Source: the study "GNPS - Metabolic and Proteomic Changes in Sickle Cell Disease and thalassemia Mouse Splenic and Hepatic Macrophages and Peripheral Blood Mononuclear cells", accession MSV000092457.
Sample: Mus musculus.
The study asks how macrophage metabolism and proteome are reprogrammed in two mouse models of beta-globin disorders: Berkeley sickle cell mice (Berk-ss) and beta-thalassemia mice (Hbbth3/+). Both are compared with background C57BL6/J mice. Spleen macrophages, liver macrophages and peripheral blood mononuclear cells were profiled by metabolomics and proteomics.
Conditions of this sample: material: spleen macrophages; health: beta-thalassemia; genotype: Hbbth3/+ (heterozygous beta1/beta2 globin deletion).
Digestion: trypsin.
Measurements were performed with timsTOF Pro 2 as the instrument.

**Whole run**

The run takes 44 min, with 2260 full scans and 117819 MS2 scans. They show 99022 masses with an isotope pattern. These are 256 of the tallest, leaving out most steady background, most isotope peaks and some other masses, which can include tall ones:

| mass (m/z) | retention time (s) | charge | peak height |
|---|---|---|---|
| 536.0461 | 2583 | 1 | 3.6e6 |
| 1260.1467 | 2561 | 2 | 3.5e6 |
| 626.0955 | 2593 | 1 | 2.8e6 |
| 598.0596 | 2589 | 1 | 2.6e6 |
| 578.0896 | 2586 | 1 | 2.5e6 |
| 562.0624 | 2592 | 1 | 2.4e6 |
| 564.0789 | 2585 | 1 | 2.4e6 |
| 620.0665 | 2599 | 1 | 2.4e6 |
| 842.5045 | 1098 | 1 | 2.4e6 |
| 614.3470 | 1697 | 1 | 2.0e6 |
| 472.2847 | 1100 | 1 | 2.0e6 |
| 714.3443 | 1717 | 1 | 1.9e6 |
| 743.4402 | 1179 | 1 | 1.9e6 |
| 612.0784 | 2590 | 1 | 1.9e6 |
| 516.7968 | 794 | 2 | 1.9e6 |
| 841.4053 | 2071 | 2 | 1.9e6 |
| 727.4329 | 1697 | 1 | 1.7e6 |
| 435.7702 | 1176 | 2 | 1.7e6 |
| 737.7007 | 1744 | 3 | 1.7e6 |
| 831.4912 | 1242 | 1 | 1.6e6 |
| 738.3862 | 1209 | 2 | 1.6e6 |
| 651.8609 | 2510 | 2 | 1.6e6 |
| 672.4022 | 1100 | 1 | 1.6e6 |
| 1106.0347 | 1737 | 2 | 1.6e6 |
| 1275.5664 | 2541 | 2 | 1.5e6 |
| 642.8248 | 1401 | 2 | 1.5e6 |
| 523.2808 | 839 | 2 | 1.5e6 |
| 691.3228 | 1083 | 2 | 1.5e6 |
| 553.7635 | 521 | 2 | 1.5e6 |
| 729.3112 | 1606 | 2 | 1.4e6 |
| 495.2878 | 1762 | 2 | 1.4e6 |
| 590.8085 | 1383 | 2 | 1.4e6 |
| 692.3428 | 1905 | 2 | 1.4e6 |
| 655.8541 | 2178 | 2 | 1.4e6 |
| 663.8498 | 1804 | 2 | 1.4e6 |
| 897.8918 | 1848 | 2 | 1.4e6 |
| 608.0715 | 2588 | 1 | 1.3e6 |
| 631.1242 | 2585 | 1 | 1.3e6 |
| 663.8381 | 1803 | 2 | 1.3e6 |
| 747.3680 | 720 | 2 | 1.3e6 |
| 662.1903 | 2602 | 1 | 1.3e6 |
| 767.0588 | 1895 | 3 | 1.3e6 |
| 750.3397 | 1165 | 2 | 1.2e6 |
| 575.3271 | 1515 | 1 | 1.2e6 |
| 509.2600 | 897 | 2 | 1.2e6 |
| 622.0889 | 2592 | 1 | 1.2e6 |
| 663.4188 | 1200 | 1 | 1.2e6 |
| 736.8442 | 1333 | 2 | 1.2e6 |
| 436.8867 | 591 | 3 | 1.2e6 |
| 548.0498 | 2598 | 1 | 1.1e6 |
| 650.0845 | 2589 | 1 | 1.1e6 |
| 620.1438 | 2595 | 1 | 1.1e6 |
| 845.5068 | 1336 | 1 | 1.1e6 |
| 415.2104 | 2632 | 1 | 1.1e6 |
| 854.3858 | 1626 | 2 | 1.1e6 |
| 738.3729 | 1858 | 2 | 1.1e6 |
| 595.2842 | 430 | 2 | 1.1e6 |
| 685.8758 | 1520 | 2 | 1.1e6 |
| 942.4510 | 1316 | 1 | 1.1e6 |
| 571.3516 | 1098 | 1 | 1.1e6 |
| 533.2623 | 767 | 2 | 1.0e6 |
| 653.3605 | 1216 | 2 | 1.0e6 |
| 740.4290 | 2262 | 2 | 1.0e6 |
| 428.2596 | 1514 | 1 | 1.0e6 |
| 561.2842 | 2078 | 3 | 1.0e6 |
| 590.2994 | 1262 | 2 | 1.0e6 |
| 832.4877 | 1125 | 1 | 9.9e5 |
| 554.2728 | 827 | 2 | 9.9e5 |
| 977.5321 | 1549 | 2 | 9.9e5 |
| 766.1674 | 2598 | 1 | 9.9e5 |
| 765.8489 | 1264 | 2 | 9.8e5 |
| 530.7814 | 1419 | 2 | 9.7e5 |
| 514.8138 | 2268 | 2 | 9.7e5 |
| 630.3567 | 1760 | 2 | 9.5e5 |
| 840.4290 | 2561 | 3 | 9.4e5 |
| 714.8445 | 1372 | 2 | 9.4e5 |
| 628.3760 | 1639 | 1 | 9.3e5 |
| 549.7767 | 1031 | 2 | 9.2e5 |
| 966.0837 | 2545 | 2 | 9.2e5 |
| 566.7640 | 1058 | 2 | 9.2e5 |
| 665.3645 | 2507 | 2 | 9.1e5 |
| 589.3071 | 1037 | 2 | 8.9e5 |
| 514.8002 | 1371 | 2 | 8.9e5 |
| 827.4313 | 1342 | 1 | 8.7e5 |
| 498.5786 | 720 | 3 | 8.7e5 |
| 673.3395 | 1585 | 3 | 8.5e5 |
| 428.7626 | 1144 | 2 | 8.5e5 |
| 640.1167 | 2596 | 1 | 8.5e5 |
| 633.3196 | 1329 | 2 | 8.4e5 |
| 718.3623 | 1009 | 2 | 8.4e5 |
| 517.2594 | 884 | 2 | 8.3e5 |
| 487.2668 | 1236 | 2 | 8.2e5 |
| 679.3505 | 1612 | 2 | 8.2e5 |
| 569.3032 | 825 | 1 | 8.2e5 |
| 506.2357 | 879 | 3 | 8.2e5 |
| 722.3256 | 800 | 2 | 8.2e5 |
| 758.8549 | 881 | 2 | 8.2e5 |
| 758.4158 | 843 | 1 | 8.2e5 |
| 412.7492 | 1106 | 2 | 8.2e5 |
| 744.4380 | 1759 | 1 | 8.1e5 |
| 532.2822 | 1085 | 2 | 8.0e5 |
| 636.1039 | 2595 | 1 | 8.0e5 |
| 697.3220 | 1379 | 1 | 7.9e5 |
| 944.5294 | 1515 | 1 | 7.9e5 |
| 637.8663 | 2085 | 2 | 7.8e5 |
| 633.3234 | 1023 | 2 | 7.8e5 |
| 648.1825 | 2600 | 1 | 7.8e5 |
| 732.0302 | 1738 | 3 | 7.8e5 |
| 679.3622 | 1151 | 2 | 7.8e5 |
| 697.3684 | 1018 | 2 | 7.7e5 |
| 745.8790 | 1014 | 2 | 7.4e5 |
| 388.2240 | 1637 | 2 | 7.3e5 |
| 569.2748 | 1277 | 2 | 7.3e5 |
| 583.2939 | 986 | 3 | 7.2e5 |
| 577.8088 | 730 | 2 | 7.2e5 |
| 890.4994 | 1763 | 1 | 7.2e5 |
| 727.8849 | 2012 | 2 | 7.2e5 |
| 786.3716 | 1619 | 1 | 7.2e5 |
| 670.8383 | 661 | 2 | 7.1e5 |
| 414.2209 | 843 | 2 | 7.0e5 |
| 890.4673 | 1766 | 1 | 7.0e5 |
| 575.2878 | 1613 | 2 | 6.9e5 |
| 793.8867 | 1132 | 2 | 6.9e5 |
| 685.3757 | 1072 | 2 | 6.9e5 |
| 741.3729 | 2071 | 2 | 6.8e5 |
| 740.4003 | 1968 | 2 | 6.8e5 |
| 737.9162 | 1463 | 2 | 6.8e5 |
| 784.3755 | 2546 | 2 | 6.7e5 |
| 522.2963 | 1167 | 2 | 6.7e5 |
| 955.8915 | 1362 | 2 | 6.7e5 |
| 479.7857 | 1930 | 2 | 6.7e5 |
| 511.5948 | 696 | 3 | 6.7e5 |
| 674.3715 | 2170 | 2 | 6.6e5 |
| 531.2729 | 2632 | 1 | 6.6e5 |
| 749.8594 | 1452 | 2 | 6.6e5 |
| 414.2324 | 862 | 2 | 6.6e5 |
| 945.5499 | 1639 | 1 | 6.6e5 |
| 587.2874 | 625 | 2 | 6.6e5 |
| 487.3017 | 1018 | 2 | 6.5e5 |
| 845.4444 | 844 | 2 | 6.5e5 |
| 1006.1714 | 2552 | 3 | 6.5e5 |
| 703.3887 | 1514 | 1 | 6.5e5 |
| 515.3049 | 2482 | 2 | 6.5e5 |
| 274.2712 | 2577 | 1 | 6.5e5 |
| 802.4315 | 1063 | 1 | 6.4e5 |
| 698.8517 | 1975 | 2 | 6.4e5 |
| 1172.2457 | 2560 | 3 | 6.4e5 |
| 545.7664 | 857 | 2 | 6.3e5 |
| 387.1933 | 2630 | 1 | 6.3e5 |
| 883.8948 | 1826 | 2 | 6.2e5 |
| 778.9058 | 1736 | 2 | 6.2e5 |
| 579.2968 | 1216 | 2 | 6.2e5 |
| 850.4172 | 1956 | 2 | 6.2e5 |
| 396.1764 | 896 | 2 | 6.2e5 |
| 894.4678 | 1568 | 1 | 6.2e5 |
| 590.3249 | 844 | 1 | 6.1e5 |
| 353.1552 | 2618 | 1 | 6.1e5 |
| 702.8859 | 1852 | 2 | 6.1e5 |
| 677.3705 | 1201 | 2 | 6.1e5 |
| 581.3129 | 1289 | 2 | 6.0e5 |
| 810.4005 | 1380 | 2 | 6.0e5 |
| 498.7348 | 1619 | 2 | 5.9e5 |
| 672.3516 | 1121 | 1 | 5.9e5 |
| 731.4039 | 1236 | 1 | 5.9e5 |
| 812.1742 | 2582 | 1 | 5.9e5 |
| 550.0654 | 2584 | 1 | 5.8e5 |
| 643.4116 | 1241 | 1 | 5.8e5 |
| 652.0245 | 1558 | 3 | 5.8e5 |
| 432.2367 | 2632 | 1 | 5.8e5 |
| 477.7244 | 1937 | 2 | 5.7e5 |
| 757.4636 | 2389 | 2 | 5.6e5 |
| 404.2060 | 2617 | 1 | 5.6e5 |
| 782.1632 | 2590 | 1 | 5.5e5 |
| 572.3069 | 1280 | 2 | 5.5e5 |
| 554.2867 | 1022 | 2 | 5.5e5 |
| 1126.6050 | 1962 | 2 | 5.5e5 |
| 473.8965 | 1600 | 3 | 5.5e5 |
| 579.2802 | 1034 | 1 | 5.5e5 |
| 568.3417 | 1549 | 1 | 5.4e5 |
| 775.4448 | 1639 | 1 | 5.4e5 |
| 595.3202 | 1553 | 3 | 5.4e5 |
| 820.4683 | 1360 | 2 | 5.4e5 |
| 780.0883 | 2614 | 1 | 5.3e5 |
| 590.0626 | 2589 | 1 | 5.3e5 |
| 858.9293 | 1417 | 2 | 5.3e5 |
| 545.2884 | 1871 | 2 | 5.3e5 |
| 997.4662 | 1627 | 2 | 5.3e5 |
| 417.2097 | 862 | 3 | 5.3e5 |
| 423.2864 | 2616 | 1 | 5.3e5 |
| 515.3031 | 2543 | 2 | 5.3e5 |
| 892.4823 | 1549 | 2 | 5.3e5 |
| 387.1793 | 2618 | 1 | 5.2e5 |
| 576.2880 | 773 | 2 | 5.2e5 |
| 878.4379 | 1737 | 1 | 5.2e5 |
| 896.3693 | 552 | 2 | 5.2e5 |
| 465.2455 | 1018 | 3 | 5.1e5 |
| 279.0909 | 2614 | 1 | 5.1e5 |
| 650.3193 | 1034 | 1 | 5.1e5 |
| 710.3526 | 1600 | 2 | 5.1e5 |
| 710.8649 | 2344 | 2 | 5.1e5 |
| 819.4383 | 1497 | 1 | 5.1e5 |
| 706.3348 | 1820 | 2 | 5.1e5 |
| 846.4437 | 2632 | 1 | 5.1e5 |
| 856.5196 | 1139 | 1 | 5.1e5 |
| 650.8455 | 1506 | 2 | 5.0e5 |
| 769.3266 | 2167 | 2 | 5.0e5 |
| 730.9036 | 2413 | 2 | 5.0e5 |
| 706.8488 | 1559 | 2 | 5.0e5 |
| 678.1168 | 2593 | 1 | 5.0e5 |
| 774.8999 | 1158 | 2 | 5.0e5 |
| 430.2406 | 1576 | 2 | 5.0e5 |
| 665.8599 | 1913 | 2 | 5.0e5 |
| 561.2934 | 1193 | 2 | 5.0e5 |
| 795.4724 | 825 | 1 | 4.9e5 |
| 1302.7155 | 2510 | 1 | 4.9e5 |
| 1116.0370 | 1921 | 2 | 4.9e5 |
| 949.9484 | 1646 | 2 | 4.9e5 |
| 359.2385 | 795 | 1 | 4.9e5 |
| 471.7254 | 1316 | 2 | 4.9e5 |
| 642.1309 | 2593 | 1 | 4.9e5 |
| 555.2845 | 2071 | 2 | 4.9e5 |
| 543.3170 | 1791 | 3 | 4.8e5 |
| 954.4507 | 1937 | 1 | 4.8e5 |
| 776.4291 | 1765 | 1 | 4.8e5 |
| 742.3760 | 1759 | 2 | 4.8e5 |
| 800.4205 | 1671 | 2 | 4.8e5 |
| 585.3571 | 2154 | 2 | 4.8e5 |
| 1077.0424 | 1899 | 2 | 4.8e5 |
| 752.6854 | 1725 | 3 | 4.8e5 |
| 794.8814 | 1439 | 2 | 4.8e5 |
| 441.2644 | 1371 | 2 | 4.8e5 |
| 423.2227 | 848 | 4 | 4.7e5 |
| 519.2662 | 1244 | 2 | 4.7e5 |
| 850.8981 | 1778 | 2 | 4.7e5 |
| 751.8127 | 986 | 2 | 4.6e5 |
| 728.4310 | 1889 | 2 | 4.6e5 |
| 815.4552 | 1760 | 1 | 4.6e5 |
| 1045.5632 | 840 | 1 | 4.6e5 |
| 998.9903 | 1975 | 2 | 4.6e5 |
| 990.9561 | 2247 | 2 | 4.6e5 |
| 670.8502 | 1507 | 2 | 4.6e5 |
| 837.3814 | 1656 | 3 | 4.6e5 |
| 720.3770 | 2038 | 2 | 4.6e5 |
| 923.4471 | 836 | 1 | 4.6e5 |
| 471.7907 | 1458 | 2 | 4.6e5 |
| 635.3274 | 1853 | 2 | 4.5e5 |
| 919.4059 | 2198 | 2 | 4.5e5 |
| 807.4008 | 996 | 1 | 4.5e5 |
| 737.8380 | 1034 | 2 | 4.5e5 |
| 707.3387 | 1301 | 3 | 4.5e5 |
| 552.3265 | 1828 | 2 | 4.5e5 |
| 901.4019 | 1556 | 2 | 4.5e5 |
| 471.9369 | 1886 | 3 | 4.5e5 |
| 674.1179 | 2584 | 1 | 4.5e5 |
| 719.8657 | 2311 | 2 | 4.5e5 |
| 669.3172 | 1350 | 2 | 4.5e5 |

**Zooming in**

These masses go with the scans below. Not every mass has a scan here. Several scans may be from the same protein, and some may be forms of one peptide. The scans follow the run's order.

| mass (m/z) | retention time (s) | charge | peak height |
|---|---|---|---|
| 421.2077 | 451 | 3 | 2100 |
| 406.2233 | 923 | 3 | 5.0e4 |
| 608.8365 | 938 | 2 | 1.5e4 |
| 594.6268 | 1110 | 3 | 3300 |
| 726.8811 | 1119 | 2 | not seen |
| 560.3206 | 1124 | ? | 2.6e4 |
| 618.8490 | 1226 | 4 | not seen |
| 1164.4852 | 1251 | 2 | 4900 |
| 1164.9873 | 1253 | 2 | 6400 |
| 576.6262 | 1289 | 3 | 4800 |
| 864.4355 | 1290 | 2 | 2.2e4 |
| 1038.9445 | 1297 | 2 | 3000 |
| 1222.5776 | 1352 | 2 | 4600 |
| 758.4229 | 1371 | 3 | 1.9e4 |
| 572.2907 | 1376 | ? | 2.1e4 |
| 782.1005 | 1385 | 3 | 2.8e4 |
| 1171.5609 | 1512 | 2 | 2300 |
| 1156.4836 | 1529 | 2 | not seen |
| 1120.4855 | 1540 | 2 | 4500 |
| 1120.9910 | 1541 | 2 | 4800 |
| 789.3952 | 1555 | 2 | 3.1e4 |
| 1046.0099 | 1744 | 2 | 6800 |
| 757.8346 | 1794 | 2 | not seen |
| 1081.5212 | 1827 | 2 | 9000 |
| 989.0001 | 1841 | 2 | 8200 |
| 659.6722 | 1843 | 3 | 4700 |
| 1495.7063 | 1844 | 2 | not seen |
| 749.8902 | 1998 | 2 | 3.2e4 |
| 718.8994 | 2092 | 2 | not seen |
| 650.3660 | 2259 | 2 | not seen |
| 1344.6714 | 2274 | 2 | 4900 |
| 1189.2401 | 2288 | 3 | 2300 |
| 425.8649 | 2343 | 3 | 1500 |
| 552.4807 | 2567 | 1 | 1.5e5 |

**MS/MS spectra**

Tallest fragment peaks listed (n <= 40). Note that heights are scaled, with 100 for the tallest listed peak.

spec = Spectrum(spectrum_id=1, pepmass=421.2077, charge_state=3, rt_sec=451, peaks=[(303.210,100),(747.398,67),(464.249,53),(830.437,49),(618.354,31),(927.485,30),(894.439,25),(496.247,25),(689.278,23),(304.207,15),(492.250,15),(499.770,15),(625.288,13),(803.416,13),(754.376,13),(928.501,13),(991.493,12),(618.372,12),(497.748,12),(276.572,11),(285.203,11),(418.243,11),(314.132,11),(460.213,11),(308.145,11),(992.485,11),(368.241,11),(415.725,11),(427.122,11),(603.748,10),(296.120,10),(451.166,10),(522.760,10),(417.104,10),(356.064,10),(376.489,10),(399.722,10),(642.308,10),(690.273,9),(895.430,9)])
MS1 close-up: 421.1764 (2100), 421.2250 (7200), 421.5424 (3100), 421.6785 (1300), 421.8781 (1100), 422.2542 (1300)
Ranked matches:
* AGAAPM(ox)ETVDKR, probability 99%
Peak annotations:
285.203 y2-H2O
303.210 y2
418.243 y3
464.249 y8-CH4SO^2
496.247 y8^2
522.760 y9-H2O^2
618.354 y5
689.278 internal-PM(ox)ETVD
747.398 y6
830.437 y7-CH4SO
894.439 y7
927.485 y8-CH4SO
991.493 y8

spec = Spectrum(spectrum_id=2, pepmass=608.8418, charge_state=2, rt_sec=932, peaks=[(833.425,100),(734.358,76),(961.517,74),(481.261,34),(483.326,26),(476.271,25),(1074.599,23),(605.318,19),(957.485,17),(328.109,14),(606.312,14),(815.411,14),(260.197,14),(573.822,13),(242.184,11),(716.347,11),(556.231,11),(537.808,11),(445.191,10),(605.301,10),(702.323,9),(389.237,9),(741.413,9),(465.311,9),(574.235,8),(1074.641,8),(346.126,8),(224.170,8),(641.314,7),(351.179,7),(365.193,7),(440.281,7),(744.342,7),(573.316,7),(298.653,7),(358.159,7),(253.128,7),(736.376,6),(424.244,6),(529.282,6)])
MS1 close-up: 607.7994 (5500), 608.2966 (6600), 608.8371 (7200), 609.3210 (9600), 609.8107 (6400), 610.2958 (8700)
Ranked matches:
* AALKVEESELK, probability 99%
Peak annotations:
242.184 y2-H2O
260.197 y2
346.126 internal-EES
358.159 internal-VEE
389.237 y3
445.191 internal-VEES
465.311 b5-H2O
476.271 y4
481.261 y8^2
483.326 b5
529.282 y9-NH3^2
537.808 y9^2
573.316 y10^2
605.318 y5
716.347 y6-H2O
734.358 y6
741.413 b7
815.411 y7-H2O
833.425 y7
957.485 b9
961.517 y8
1074.599 y9

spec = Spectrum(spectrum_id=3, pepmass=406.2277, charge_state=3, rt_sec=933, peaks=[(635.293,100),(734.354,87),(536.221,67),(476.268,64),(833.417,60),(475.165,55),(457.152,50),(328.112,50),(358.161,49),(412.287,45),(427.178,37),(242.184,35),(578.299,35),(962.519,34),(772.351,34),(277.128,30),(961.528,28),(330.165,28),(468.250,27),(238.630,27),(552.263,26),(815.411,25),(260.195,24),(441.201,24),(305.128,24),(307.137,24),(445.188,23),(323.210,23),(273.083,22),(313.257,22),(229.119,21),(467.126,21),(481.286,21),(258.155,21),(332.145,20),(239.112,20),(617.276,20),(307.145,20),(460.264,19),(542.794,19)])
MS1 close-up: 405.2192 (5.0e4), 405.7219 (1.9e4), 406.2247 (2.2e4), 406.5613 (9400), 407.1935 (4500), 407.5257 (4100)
Same neutral mass as scan 2, at another charge and at about the same time. Shared peaks include that scan's y2, y4, y6, y7 and y8.
Ranked matches:
* AALKVEESELK, probability 99%
Peak annotations:
242.184 y2-H2O
260.195 y2
330.165 internal-SEL
358.161 internal-VEE
412.287 internal-ALKV
445.188 internal-VEES
475.165 internal-EESE
476.268 y4
734.354 y6
815.411 y7-H2O
833.417 y7
961.528 y8

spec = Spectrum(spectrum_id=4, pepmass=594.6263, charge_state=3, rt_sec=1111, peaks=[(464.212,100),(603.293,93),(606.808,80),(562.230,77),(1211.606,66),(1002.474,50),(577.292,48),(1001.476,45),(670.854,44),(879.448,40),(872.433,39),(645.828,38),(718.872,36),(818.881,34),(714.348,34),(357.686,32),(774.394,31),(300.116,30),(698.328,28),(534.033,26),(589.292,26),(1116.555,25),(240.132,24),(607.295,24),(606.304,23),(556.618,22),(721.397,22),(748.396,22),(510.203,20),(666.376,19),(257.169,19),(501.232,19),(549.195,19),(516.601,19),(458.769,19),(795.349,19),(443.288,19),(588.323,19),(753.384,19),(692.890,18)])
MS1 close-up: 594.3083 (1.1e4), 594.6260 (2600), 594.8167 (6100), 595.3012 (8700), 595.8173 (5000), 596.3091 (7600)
Ranked matches:
* DTEPKPLEGTHLMGEK, probability 90%
Peak annotations:
357.686 y6^2
464.212 y4
501.232 y9^2
577.292 y5
603.293 b11^2
606.304 y11^2
714.348 y6
718.872 y13^2
774.394 y14-H2O^2
872.433 y8
1001.476 y9
1002.474 y9+i
1211.606 y11

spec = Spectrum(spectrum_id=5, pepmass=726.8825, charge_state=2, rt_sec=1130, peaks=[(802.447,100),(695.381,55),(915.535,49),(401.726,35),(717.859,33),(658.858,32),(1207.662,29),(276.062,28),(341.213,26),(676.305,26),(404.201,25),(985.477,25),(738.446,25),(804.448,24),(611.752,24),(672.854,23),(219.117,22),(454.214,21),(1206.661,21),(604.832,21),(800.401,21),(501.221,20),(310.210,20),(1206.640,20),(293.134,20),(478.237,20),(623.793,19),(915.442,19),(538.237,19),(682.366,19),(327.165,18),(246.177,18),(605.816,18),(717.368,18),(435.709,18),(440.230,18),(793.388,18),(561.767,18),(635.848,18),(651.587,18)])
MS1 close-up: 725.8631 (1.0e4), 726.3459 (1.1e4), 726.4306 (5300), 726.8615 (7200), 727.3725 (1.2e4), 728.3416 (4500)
Ranked matches:
* M(ox)VSGFIPM(ox)KPSVK, probability 90%
Peak annotations:
219.117 a2
246.177 y2
327.165 b4-CH4SO
401.726 y7^2
538.237 b5
738.446 y7-CH4SO
802.447 y7
915.535 y8
1206.661 y11
1207.662 y11+i

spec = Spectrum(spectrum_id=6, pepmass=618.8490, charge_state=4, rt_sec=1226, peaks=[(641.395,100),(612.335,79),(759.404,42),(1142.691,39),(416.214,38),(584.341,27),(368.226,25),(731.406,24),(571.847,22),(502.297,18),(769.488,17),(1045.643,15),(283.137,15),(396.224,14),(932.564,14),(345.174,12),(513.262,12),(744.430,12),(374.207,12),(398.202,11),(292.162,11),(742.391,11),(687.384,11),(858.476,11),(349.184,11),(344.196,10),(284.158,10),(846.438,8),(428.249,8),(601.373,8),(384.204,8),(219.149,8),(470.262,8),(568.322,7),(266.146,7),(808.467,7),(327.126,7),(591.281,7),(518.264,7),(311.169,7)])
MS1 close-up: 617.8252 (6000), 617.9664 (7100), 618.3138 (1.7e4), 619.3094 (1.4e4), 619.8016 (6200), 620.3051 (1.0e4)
Ranked matches:
* KAESPVFVQTDKPIYKPGQIVK, probability 90%
Peak annotations:
283.137 internal-PGQ
284.158 internal-SPV
311.169 b3-H2O
344.196 internal-PVF
345.174 internal-TDK
374.207 internal-PIY
396.224 internal-PGQI
398.202 b4-H2O
416.214 b4
513.262 b5
571.847 y10^2
584.341 a6
612.335 b6
641.395 y6
731.406 a7
742.391 b7-NH3
759.404 b7
769.488 y7
858.476 b8
932.564 y8
1045.643 y9
1142.691 y10

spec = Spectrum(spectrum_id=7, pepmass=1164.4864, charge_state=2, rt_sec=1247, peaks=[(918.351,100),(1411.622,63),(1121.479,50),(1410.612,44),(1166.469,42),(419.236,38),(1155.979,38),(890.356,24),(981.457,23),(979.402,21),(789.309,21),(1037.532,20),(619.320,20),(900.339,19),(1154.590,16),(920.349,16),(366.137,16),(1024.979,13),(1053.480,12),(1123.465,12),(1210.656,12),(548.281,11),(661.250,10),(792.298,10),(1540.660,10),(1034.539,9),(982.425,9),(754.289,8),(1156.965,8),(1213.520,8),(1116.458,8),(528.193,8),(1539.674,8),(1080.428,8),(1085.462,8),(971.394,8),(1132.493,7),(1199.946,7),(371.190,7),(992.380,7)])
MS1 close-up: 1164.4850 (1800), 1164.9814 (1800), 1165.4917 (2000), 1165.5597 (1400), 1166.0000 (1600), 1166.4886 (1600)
Ranked matches:
* ELEC(cam)EQEPTC(cam)ASQM(ox)AEPFR, probability 90%
Peak annotations:
419.236 y3
548.281 y4
619.320 y5
661.250 b5
789.309 b6
890.356 y15-NH3^2
900.339 b7-H2O
918.351 b7
981.457 y8
1116.458 b9
1155.979 parent-NH3^2
1410.612 y12
1411.622 y12+i
1539.674 y13

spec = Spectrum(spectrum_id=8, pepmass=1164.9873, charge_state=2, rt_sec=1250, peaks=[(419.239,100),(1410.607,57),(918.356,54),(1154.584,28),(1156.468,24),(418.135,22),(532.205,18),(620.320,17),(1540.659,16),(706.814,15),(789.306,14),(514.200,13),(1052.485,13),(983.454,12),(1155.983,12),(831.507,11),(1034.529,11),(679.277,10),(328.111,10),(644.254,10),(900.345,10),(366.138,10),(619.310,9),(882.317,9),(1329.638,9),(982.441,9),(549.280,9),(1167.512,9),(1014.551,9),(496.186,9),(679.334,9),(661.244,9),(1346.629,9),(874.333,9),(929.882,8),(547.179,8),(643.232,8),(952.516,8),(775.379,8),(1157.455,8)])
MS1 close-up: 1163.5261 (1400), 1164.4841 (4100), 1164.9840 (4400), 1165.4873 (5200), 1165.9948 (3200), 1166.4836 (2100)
Ranked matches:
* ELEC(cam)EQEPTC(cam)ASQM(ox)AEPFR picked at isotope +1, probability 90%
Peak annotations:
418.135 internal-C(cam)EQ
419.239 y3
514.200 b4-H2O
532.205 b4
547.179 internal-EC(cam)EQ
619.310 y5
643.232 b5-H2O
661.244 b5
789.306 b6
900.345 b7-H2O
918.356 b7
1052.485 y9
1155.983 parent-NH3^2
1410.607 y12

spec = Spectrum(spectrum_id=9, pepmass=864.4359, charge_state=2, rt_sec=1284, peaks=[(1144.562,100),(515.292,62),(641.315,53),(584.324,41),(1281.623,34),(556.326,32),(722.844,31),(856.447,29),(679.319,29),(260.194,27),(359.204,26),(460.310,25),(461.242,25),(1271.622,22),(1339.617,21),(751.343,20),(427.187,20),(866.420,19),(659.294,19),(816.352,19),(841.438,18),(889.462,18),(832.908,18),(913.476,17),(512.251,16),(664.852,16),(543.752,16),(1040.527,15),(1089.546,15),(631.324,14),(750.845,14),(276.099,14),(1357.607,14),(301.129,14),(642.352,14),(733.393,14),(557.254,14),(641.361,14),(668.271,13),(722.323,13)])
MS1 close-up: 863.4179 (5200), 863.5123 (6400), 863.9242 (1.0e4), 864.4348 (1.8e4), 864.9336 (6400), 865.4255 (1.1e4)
Ranked matches:
* GLIYHGTNLEDGVPSR, probability 90%
Peak annotations:
359.204 y3
515.292 y5
556.326 a5
584.324 b5
641.315 y12^2
722.844 y13^2
856.447 b8
1144.562 y11
1281.623 y12

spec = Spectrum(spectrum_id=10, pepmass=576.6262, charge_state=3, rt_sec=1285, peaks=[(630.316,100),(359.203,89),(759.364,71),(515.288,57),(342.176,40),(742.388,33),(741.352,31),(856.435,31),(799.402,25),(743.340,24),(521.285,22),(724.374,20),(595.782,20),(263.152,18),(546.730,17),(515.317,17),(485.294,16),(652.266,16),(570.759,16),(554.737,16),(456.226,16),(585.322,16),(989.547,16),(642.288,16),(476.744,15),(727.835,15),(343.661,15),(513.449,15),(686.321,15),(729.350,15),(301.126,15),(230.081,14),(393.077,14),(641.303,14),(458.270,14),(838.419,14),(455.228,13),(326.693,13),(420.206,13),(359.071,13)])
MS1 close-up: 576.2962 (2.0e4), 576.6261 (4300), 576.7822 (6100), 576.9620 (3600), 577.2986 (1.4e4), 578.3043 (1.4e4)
The same neutral mass as scan 9, at another charge and at about the same time. Recurring here: that scan's b8, y3, y5 and y12^2.
Ranked matches:
* GLIYHGTNLEDGVPSR, probability 99%
Peak annotations:
301.126 internal-YH
342.176 y3-NH3
359.203 y3
420.206 b8-NH3^2
458.270 y4
476.744 b9-NH3^2
515.288 y5
630.316 y6
641.303 y12^2
724.374 b7-H2O
741.352 y7-H2O
742.388 b7
759.364 y7
838.419 b8-H2O
856.435 b8

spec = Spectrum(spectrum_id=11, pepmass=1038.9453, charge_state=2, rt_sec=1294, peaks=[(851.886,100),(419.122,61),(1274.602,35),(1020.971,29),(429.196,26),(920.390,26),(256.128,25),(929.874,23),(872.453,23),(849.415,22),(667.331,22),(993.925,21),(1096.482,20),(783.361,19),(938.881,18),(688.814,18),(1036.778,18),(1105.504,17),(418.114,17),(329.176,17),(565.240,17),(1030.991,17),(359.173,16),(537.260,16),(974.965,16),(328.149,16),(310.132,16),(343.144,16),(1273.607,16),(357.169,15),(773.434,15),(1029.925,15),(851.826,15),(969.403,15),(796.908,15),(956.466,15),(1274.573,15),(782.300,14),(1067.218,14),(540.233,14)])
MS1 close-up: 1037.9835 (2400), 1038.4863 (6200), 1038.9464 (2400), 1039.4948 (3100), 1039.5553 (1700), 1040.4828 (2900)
Ranked matches:
* SIC(cam)EEFSQQADDKGC(cam)FR, probability 60%
* anything else, probability 40%
Peak annotations:
343.144 b3-H2O
540.233 y9-NH3^2
667.331 y5
929.874 y15-H2O^2
938.881 y15^2
1029.925 parent-H2O^2
1096.482 y9

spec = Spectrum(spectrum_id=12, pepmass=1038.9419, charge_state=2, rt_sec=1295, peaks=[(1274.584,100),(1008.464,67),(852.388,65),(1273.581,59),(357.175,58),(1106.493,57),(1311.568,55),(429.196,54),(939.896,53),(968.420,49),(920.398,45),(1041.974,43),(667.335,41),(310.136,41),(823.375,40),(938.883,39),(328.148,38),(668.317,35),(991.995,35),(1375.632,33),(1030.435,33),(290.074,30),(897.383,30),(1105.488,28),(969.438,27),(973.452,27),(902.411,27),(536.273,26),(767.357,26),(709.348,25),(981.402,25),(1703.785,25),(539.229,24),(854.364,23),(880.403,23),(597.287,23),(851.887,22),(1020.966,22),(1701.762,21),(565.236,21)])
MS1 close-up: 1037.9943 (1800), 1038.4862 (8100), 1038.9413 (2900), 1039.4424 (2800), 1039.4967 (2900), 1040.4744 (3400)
Ranked matches:
* SIC(cam)EEFSQQADDKGC(cam)FR, probability 90%
Peak annotations:
539.229 y4
667.335 y5
897.383 y7
938.883 y15^2
968.420 y8
981.402 b8
1030.435 parent-NH3^2
1311.568 y11

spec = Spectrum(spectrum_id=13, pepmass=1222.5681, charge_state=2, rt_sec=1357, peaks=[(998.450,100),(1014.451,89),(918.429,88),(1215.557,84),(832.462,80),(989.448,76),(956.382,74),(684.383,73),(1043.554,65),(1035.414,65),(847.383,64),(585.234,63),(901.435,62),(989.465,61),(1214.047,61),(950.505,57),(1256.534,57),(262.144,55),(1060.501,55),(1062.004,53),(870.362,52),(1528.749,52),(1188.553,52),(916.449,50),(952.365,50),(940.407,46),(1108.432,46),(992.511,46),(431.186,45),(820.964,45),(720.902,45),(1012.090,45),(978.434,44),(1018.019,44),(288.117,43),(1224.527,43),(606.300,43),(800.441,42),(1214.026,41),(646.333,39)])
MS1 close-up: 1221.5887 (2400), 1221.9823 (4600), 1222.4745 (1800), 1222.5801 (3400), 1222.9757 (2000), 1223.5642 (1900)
Ranked matches:
* LGLGLDDESNNQQAAATQSPGDSR, probability 60%
* anything else, probability 40%
Peak annotations:
847.383 y8
918.429 y9
989.465 y10
1060.501 y11
1188.553 y12
1214.047 parent-NH3^2

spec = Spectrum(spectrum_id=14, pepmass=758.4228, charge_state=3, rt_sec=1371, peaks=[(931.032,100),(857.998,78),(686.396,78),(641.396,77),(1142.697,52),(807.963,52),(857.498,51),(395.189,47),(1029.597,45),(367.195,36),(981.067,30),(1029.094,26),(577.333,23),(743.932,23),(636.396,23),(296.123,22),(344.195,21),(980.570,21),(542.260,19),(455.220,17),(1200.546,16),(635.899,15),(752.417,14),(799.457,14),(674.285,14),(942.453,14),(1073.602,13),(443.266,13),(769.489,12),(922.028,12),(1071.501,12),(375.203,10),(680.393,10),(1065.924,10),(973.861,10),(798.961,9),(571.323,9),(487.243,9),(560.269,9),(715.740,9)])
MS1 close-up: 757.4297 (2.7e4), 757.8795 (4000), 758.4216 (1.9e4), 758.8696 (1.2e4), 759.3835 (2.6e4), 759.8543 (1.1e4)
Against scan 6, the neutral mass is about 199.12 Da lighter. Shared peaks include that scan's y6, y7 and y10. Moved by the same mass: scan 6's b7 to 560.269 (b5 here).
Ranked matches:
* ESPVFVQTDKPIYKPGQIVK, probability 99%
Peak annotations:
296.123 b3-H2O
344.195 internal-PVF
375.203 internal-FVQ
395.189 b4-H2O
443.266 internal-PVFV
542.260 b5-H2O
560.269 b5
571.323 internal-PVFVQ
635.899 y11^2
641.396 y6
686.396 y18^3
743.932 y13^2
752.417 parent-H2O^3
769.489 y7
798.961 y14-H2O^2
799.457 y14-NH3^2
807.963 y14^2
857.498 y15^2
857.998 y15^2+i
922.028 y16-H2O^2
931.032 y16^2
980.570 y17^2
981.067 y17^2+i
1029.094 y18^2
1029.597 y18^2+i
1142.697 y10

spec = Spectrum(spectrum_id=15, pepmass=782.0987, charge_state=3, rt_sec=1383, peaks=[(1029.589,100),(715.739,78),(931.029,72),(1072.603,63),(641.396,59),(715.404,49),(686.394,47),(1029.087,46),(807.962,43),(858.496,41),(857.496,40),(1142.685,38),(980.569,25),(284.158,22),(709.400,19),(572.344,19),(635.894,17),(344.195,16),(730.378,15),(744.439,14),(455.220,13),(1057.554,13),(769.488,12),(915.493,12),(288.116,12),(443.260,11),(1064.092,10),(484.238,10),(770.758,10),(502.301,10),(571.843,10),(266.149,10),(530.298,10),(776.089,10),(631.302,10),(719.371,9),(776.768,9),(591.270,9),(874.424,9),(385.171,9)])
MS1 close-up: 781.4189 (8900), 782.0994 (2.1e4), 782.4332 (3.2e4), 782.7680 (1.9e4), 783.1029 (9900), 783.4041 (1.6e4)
Compared with scan 14, this peptide measures about 71.03 Da heavier. Shared peaks include that scan's y10, y11^2, y14^2, y15^2, y16^2, y17^2, y18^2 and y18^3. Moved by the same mass: that scan's b5 to 631.302 (b6 here).
Ranked matches:
* AESPVFVQTDKPIYKPGQIVK, probability 99%
Peak annotations:
266.149 internal-SPV-H2O
284.158 internal-SPV
288.116 b3
344.195 internal-PVF
385.171 b4
443.260 internal-PVFV
484.238 b5
502.301 internal-KPIY
571.843 y10^2
631.302 b6
635.894 y11^2
641.396 y6
686.394 y18^3
715.404 y19^3
715.739 y19^3+i
730.378 b7
769.488 y7
776.089 parent-H2O^3
807.962 y14^2
857.496 y15^2
931.029 y16^2
980.569 y17^2
1029.087 y18^2
1029.589 y18^2+i
1064.092 y19-NH3^2
1072.603 y19^2
1142.685 y10

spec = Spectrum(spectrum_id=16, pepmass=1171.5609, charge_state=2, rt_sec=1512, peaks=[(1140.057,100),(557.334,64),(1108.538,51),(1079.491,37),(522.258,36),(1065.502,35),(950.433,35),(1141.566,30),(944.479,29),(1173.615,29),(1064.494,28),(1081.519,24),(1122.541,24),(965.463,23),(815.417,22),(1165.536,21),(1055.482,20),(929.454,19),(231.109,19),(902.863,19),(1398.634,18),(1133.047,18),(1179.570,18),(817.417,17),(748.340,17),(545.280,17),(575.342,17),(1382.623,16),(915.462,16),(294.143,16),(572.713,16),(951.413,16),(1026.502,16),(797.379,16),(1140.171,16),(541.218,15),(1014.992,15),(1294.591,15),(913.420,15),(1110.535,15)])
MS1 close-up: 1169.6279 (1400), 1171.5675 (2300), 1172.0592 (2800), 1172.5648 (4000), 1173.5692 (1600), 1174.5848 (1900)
Ranked matches:
* TITQIEEFSDVNEGEKEVM(ox)K, probability 90%
Peak annotations:
294.143 y2
522.258 y4
557.334 b5
815.417 b7
944.479 b8-H2O
965.463 y8
1055.482 y18-H2O^2
1064.494 y18^2
1079.491 y9

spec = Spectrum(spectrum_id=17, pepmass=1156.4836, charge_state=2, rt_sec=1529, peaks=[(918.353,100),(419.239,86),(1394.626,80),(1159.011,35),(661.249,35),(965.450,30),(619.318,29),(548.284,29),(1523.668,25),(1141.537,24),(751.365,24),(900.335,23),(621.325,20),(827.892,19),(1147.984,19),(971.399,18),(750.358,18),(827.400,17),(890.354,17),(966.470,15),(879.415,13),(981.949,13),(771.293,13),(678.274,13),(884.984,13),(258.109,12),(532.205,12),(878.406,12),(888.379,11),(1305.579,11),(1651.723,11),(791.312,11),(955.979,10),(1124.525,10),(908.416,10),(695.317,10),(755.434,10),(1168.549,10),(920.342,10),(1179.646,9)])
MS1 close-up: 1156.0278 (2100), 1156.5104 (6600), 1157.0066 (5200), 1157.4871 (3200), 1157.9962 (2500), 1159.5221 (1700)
Against scan 7, this peptide measures about 16.01 Da lighter. The peaks in common include scan 7's b5, b7, y3, y4 and y5. Moved by the same mass: scan 7's y8 to 965.450, y12 to 1394.626, y13 to 1523.668.
Ranked matches:
* ELEC(cam)EQEPTC(cam)ASQMAEPFR, probability 99%
Peak annotations:
258.109 internal-EQ
419.239 y3
532.205 b4
548.284 y4
619.318 y5
661.249 b5
750.358 y6
771.293 b6-H2O
878.406 y7
890.354 a7
900.335 b7-H2O
918.353 b7
965.450 y8
1147.984 parent-NH3^2
1394.626 y12
1523.668 y13
1651.723 y14

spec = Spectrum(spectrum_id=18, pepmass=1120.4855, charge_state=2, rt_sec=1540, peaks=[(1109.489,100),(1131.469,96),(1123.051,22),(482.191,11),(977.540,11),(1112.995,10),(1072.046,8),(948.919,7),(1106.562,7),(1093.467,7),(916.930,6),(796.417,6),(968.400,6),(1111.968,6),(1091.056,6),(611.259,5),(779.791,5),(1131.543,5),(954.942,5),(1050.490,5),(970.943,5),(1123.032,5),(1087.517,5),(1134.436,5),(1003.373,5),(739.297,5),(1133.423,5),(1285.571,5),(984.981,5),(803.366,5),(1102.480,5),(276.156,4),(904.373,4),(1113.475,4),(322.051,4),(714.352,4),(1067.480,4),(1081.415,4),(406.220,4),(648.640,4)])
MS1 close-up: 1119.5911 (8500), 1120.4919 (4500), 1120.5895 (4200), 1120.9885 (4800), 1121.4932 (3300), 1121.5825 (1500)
Ranked matches:
* DQTHQEGC(cam)C(cam)GSLANYLTSAK, probability 90%
Peak annotations:
482.191 b4
739.297 b6
779.791 b14^2
796.417 y7
968.400 b17^2
1111.968 parent-NH3^2

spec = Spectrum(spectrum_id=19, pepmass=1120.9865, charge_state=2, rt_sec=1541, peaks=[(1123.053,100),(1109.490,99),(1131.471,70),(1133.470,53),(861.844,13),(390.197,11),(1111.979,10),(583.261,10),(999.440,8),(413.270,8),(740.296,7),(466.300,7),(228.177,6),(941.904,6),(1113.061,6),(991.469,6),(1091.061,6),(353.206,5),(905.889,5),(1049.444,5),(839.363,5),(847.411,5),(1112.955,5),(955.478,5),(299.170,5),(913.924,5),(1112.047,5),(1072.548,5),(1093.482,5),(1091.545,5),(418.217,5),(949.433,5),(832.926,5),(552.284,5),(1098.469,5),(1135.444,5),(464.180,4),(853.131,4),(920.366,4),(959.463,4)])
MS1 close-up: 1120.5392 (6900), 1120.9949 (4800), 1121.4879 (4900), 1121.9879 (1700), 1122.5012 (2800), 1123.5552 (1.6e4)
Ranked matches: unidentified

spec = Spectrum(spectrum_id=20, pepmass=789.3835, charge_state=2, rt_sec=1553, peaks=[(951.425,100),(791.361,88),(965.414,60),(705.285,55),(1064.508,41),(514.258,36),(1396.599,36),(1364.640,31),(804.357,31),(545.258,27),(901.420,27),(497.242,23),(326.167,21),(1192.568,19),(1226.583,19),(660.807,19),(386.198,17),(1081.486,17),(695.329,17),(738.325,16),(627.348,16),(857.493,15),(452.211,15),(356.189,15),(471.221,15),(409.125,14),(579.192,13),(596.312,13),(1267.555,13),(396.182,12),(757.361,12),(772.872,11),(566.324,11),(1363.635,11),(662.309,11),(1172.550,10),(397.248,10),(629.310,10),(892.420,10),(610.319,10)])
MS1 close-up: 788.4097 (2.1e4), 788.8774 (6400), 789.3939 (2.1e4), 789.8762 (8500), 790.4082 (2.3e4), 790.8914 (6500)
Ranked matches:
* TLGNQIFVC(cam)GPDEK, probability 99%
Peak annotations:
514.258 b5
545.258 y5
610.319 b6-NH3
627.348 b6
705.285 y6
804.357 y7
951.425 y8
1064.508 y9
1192.568 y10
1363.635 y12

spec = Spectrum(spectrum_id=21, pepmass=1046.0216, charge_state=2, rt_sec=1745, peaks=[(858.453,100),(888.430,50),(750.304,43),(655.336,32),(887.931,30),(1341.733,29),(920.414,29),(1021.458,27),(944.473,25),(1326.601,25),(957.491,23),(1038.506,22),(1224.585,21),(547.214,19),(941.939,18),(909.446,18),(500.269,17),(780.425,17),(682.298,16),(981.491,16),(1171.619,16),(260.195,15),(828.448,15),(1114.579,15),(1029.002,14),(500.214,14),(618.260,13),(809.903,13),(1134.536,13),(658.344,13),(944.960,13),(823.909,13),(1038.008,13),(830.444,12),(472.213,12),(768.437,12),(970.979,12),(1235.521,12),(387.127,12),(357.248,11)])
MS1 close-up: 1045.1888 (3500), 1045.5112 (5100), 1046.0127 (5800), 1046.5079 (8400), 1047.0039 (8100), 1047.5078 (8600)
Ranked matches:
* IKEEGTGIELTGIGSC(cam)EIAN, probability 90%
Peak annotations:
500.269 b4
658.344 b6
750.304 y7
828.448 b8
887.931 b17^2
888.430 b17^2+i
920.414 y9
944.473 b18^2
957.491 b9
970.979 b19-H2O^2
1021.458 y10
1134.536 y11
1171.619 b11
1341.733 b13

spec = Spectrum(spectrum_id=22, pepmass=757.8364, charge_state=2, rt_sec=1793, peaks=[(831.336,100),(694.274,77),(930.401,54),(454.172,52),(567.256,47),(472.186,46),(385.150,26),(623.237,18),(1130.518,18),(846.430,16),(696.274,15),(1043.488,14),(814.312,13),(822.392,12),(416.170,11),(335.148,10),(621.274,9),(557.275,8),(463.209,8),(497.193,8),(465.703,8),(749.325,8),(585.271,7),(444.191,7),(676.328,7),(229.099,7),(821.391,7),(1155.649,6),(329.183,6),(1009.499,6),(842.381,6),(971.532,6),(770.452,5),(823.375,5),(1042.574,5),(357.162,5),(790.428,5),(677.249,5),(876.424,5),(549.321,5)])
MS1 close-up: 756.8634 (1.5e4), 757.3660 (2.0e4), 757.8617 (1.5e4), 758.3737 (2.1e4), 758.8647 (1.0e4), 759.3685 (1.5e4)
Ranked matches:
* C(pyrocam)IQSLVHAC(cam)QC(cam)R, probability 70%
* anything else, probability 30%
Peak annotations:
229.099 a2
329.183 internal-IQS
335.148 y2
357.162 a3
385.150 b3
416.170 y6^2
444.191 a4
454.172 b4-H2O
463.209 y3
465.703 y7^2
472.186 b4
497.193 internal-HAC(cam)Q
557.275 a5
567.256 b5-H2O
585.271 b5
621.274 y10-NH3^2
623.237 y4
677.249 y5-NH3
694.274 y5
749.325 parent-NH3^2
814.312 y6-NH3
821.391 b7
831.336 y6
930.401 y7
1043.488 y8
1130.518 y9

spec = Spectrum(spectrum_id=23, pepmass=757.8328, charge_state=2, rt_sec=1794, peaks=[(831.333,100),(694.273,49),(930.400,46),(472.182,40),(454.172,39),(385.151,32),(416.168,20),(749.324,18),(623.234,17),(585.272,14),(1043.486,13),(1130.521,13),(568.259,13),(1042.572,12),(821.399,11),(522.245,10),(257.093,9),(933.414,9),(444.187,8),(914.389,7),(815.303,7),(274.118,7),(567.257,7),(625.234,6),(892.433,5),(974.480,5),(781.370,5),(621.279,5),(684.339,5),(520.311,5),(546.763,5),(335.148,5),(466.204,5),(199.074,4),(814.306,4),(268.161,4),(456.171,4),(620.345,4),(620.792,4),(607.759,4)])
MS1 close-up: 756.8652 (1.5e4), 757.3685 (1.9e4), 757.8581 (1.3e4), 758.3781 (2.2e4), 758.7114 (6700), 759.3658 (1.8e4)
Ranked matches:
* C(cam)IQ(-nh3)SLVHAC(cam)QC(cam)R, probability 75%
* anything else, probability 25%
Peak annotations:
274.118 b2
335.148 y2
385.151 b3
416.168 y6^2
444.187 a4
454.172 b4-H2O
472.182 b4
522.245 y8^2
567.257 b5-H2O
585.272 b5
621.279 y10^2
623.234 y4
684.339 b6
694.273 y5
749.324 parent-NH3^2
814.306 y6-NH3
821.399 b7
831.333 y6
892.433 b8
930.400 y7
1043.486 y8
1130.521 y9

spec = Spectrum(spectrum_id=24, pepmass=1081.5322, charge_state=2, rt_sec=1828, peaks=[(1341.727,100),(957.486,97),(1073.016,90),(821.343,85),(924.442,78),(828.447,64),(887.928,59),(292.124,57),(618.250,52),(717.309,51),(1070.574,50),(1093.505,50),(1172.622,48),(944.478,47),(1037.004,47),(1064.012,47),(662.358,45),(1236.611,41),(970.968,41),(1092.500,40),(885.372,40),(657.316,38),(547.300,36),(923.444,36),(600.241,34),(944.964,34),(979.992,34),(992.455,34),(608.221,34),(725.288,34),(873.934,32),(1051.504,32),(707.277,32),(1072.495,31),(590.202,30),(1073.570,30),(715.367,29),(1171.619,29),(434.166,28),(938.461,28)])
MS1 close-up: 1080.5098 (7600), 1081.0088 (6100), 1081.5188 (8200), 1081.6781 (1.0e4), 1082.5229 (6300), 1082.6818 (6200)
Against scan 21, this peptide measures about 71.02 Da heavier. The peaks in common include that scan's b8, b9, b11, b13, b17^2 and b18^2. Shifted by that mass: that scan's y7 to 821.343 (y8 here), y10 to 1092.500 (y11 here).
Ranked matches:
* IKEEGTGIELTGIGSC(cam)EIANA, probability 99%
Peak annotations:
662.358 b13-H2O^2
715.367 b7
821.343 y8
828.447 b8
887.928 b17^2
944.478 b18^2
957.486 b9
979.992 b19^2
1037.004 b20^2
1070.574 b10
1073.016 parent-NH3^2
1092.500 y11
1093.505 y11+i
1171.619 b11
1341.727 b13

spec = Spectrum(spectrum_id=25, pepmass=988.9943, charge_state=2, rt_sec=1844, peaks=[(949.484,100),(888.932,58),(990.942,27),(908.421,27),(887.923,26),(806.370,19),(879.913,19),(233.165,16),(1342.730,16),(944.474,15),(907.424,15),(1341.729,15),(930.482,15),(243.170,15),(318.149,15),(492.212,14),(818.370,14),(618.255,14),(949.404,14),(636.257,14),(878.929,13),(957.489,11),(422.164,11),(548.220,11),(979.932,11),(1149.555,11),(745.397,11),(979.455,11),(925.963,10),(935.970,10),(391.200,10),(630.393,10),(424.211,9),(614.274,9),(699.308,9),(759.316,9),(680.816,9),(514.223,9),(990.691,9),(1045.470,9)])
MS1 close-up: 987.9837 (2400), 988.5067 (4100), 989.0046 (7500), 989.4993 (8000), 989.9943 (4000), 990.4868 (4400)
Relative to scan 21, this peptide measures about 114.05 Da lighter. Recurring here: scan 21's b9, b13, b17^2 and b18^2. Shifted by that mass: that scan's y7 to 636.257 (y6 here), y9 to 806.370 (y8 here), y10 to 907.424 (y9 here).
Ranked matches:
* IKEEGTGIELTGIGSC(cam)EIA, probability 90%
Peak annotations:
492.212 y4
618.255 y6-H2O
636.257 y6
806.370 y8
878.929 b17-H2O^2
887.923 b17^2
907.424 y9
935.970 b18-NH3^2
944.474 b18^2
957.489 b9
1149.555 y11
1341.729 b13
1342.730 b13+i

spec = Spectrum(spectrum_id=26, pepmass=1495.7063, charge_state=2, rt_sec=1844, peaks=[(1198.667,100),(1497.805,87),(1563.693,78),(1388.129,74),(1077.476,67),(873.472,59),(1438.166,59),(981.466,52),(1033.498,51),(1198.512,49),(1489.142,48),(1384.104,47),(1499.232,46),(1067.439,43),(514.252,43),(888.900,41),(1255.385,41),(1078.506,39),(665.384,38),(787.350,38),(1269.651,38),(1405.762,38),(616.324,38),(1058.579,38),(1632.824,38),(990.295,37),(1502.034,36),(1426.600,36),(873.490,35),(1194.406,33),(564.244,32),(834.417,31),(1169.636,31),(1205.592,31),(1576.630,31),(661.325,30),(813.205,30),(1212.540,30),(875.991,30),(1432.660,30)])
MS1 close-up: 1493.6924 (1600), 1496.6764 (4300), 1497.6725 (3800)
Ranked matches:
* TLGNQIFVC(cam)GPDEKEVTDENQPNTSVV, probability 60%
* anything else, probability 40%
Peak annotations:
514.252 b5
616.324 y6
873.490 b8
1033.498 b9

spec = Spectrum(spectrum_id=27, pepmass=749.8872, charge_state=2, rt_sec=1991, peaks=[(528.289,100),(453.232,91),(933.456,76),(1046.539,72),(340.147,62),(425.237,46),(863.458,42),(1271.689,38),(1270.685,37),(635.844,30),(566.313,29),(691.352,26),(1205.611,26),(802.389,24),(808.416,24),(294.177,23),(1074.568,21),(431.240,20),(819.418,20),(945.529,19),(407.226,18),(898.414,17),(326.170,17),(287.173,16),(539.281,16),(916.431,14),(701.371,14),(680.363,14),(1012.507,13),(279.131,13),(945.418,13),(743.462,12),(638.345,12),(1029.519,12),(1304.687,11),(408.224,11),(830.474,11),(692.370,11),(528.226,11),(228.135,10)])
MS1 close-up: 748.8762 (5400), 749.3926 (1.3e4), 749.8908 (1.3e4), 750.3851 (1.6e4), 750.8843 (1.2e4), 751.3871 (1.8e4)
Ranked matches:
* (pyro)-QVEILNQYPHFK, probability 99%
Peak annotations:
228.135 internal-LN
294.177 y2
340.147 b3
425.237 a4
431.240 y3
453.232 b4
528.289 y4
566.313 b5
635.844 y10-H2O^2
680.363 b6
691.352 y5
802.389 y6-NH3
808.416 b7
819.418 y6
916.431 y7-NH3
933.456 y7
1029.519 y8-NH3
1046.539 y8
1205.611 b10

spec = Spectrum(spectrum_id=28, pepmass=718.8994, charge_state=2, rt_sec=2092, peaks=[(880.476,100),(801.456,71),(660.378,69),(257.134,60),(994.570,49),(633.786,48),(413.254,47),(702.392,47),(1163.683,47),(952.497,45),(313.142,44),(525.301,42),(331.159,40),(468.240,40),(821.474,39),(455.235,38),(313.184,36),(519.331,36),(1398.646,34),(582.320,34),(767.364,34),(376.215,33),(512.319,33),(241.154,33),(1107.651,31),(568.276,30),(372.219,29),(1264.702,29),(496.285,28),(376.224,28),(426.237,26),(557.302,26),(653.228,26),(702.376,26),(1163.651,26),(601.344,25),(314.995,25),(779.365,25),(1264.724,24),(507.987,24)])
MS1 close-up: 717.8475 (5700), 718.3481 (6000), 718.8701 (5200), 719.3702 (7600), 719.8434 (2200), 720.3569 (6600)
Ranked matches:
* TATGLLYVIETQK, probability 90%
Peak annotations:
331.159 b4
376.215 y3
376.224 internal-LYV
426.237 b5-H2O
702.376 b7-H2O
801.456 b8-H2O
880.476 y7
1163.683 y10
1264.724 y11

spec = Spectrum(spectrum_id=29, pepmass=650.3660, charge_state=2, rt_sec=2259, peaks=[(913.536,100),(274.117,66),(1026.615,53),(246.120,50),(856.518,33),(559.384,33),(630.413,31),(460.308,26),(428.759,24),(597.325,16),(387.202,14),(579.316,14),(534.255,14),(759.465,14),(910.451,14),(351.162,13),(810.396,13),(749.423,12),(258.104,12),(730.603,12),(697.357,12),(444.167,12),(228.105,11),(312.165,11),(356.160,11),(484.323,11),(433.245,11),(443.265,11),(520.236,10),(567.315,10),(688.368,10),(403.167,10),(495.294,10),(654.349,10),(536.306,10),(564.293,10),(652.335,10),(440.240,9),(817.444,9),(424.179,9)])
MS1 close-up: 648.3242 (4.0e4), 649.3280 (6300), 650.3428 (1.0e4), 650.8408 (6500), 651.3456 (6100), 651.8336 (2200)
Ranked matches:
* SWLGPEAVSLLK, probability 99%
Peak annotations:
246.120 a2
274.117 b2
387.202 b3
428.759 y8^2
460.308 y4
559.384 y5
597.325 internal-PEAVSL
630.413 y6
759.465 y7
856.518 y8
913.536 y9
1026.615 y10

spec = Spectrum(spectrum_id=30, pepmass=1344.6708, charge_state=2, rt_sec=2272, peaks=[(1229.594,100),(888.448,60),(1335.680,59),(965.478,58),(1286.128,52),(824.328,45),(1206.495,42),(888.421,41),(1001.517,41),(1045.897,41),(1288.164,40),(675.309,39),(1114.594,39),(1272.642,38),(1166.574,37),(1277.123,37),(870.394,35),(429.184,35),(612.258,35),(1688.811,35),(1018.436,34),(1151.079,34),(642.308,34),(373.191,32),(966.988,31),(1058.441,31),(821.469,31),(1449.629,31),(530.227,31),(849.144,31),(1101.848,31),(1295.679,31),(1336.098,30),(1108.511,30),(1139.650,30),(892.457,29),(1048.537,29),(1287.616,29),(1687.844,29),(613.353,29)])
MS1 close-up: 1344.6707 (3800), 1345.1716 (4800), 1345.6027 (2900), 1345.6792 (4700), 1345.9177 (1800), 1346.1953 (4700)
Ranked matches: none found

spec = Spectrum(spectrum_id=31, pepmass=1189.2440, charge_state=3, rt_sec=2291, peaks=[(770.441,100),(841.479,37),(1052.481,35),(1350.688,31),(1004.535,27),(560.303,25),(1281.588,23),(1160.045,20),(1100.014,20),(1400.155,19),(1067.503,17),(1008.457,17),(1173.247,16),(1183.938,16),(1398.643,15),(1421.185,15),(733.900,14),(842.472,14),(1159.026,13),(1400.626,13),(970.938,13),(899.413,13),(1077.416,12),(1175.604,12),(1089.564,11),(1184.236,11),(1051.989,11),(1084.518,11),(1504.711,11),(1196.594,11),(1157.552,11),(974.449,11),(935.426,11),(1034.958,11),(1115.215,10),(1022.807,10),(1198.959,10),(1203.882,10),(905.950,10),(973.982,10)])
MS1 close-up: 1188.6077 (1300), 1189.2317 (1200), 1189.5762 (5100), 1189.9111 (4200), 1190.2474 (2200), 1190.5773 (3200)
Ranked matches:
* M(ox)FILDKVEGDTC(cam)SLNEFSITGSTYAPIGEVQK, probability 90%
Peak annotations:
560.303 y5
770.441 y7
841.479 y8
1004.535 y9
1008.457 b17^2
1100.014 b19-NH3^2
1159.026 b20^2
1175.604 y11-NH3
1281.588 b23^2
1350.688 y13
1398.643 b25^2

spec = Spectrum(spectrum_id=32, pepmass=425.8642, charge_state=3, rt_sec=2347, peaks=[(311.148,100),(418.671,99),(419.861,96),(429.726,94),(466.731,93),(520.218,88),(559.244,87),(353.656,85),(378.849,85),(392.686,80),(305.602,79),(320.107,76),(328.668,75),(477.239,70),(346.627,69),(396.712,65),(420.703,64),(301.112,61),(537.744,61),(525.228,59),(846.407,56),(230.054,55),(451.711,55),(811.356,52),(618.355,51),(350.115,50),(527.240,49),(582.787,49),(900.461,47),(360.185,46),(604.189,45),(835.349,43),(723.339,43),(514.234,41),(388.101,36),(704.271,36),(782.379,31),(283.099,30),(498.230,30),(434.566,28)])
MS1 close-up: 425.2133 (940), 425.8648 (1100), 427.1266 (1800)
Ranked matches: not identified

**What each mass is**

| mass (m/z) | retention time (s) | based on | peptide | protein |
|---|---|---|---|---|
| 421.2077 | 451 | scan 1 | AGAAPM(ox)ETVDKR | Selenoh |
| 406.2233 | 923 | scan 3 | AALKVEESELK | Slc40a1 |
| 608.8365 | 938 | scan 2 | AALKVEESELK | Slc40a1 |
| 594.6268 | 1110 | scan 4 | DTEPKPLEGTHLMGEK | Slc40a1 |
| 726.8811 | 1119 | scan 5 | M(ox)VSGFIPM(ox)KPSVK | Pzp |
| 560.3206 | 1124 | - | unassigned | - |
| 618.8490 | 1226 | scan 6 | KAESPVFVQTDKPIYKPGQIVK | Pzp |
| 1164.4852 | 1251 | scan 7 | ELEC(cam)EQEPTC(cam)ASQM(ox)AEPFR | Slc40a1 |
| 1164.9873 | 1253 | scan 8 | ELEC(cam)EQEPTC(cam)ASQM(ox)AEPFR picked at isotope +1 | Slc40a1 |
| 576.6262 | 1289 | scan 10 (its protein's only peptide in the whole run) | GLIYHGTNLEDGVPSR | Igkv14-100 (rests on one peptide) |
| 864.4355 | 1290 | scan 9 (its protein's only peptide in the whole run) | GLIYHGTNLEDGVPSR | Igkv14-100 (rests on one peptide) |
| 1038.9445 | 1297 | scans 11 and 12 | SIC(cam)EEFSQQADDKGC(cam)FR | Pzp |
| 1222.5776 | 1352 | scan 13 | LGLGLDDESNNQQAAATQSPGDSR (uncertain) | Ep300, if the peptide is right |
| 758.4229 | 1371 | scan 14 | ESPVFVQTDKPIYKPGQIVK | Pzp |
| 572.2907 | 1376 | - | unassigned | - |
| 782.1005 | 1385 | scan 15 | AESPVFVQTDKPIYKPGQIVK | Pzp |
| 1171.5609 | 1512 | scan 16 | TITQIEEFSDVNEGEKEVM(ox)K | Suz12 |
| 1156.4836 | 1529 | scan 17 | ELEC(cam)EQEPTC(cam)ASQMAEPFR | Slc40a1 |
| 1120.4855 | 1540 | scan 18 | DQTHQEGC(cam)C(cam)GSLANYLTSAK | Slc40a1 |
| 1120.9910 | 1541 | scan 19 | unassigned | - |
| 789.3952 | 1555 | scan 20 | TLGNQIFVC(cam)GPDEK | Slc40a1 |
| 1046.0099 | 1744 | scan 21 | IKEEGTGIELTGIGSC(cam)EIAN | Pzp |
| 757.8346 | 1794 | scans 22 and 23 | C(cam)IQ(-nh3)SLVHAC(cam)QC(cam)R (uncertain) | Ep300 (or a close relative), if the peptide is right |
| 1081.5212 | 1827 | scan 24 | IKEEGTGIELTGIGSC(cam)EIANA | Pzp |
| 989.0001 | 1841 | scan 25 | IKEEGTGIELTGIGSC(cam)EIA | Pzp |
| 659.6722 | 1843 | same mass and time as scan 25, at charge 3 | IKEEGTGIELTGIGSC(cam)EIA | Pzp |
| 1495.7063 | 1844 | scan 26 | TLGNQIFVC(cam)GPDEKEVTDENQPNTSVV (uncertain) | Slc40a1, if the peptide is right |
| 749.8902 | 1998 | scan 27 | (pyro)-QVEILNQYPHFK | Ephx1 |
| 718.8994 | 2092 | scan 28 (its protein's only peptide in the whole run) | TATGLLYVIETQK | Vps13a (rests on one peptide) |
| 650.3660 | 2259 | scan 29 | SWLGPEAVSLLK | Mospd2 |
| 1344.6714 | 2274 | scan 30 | unassigned | - |
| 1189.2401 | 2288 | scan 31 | M(ox)FILDKVEGDTC(cam)SLNEFSITGSTYAPIGEVQK | Atp2a2 |
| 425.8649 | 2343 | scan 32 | unassigned | - |
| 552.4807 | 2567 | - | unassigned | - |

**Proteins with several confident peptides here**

- Scans 2, 3, 4, 7, 8, 17, 18 and 20: 5 peptides of Ferroportin (Slc40a1, Q9JHI9). These scans cover residues 6-25, 237-247, 254-269, 275-293 and 544-557 of its 570 residues. Scan 26 may belong here too.
- Scans 5, 6, 12, 14, 15, 21, 24 and 25: 8 peptides of Pregnancy zone protein (Pzp, Q61838). These scans cover residues 122-143, 284-300, 325-345 and 1404-1416 of its 1495 residues. Scan 11 may belong here too.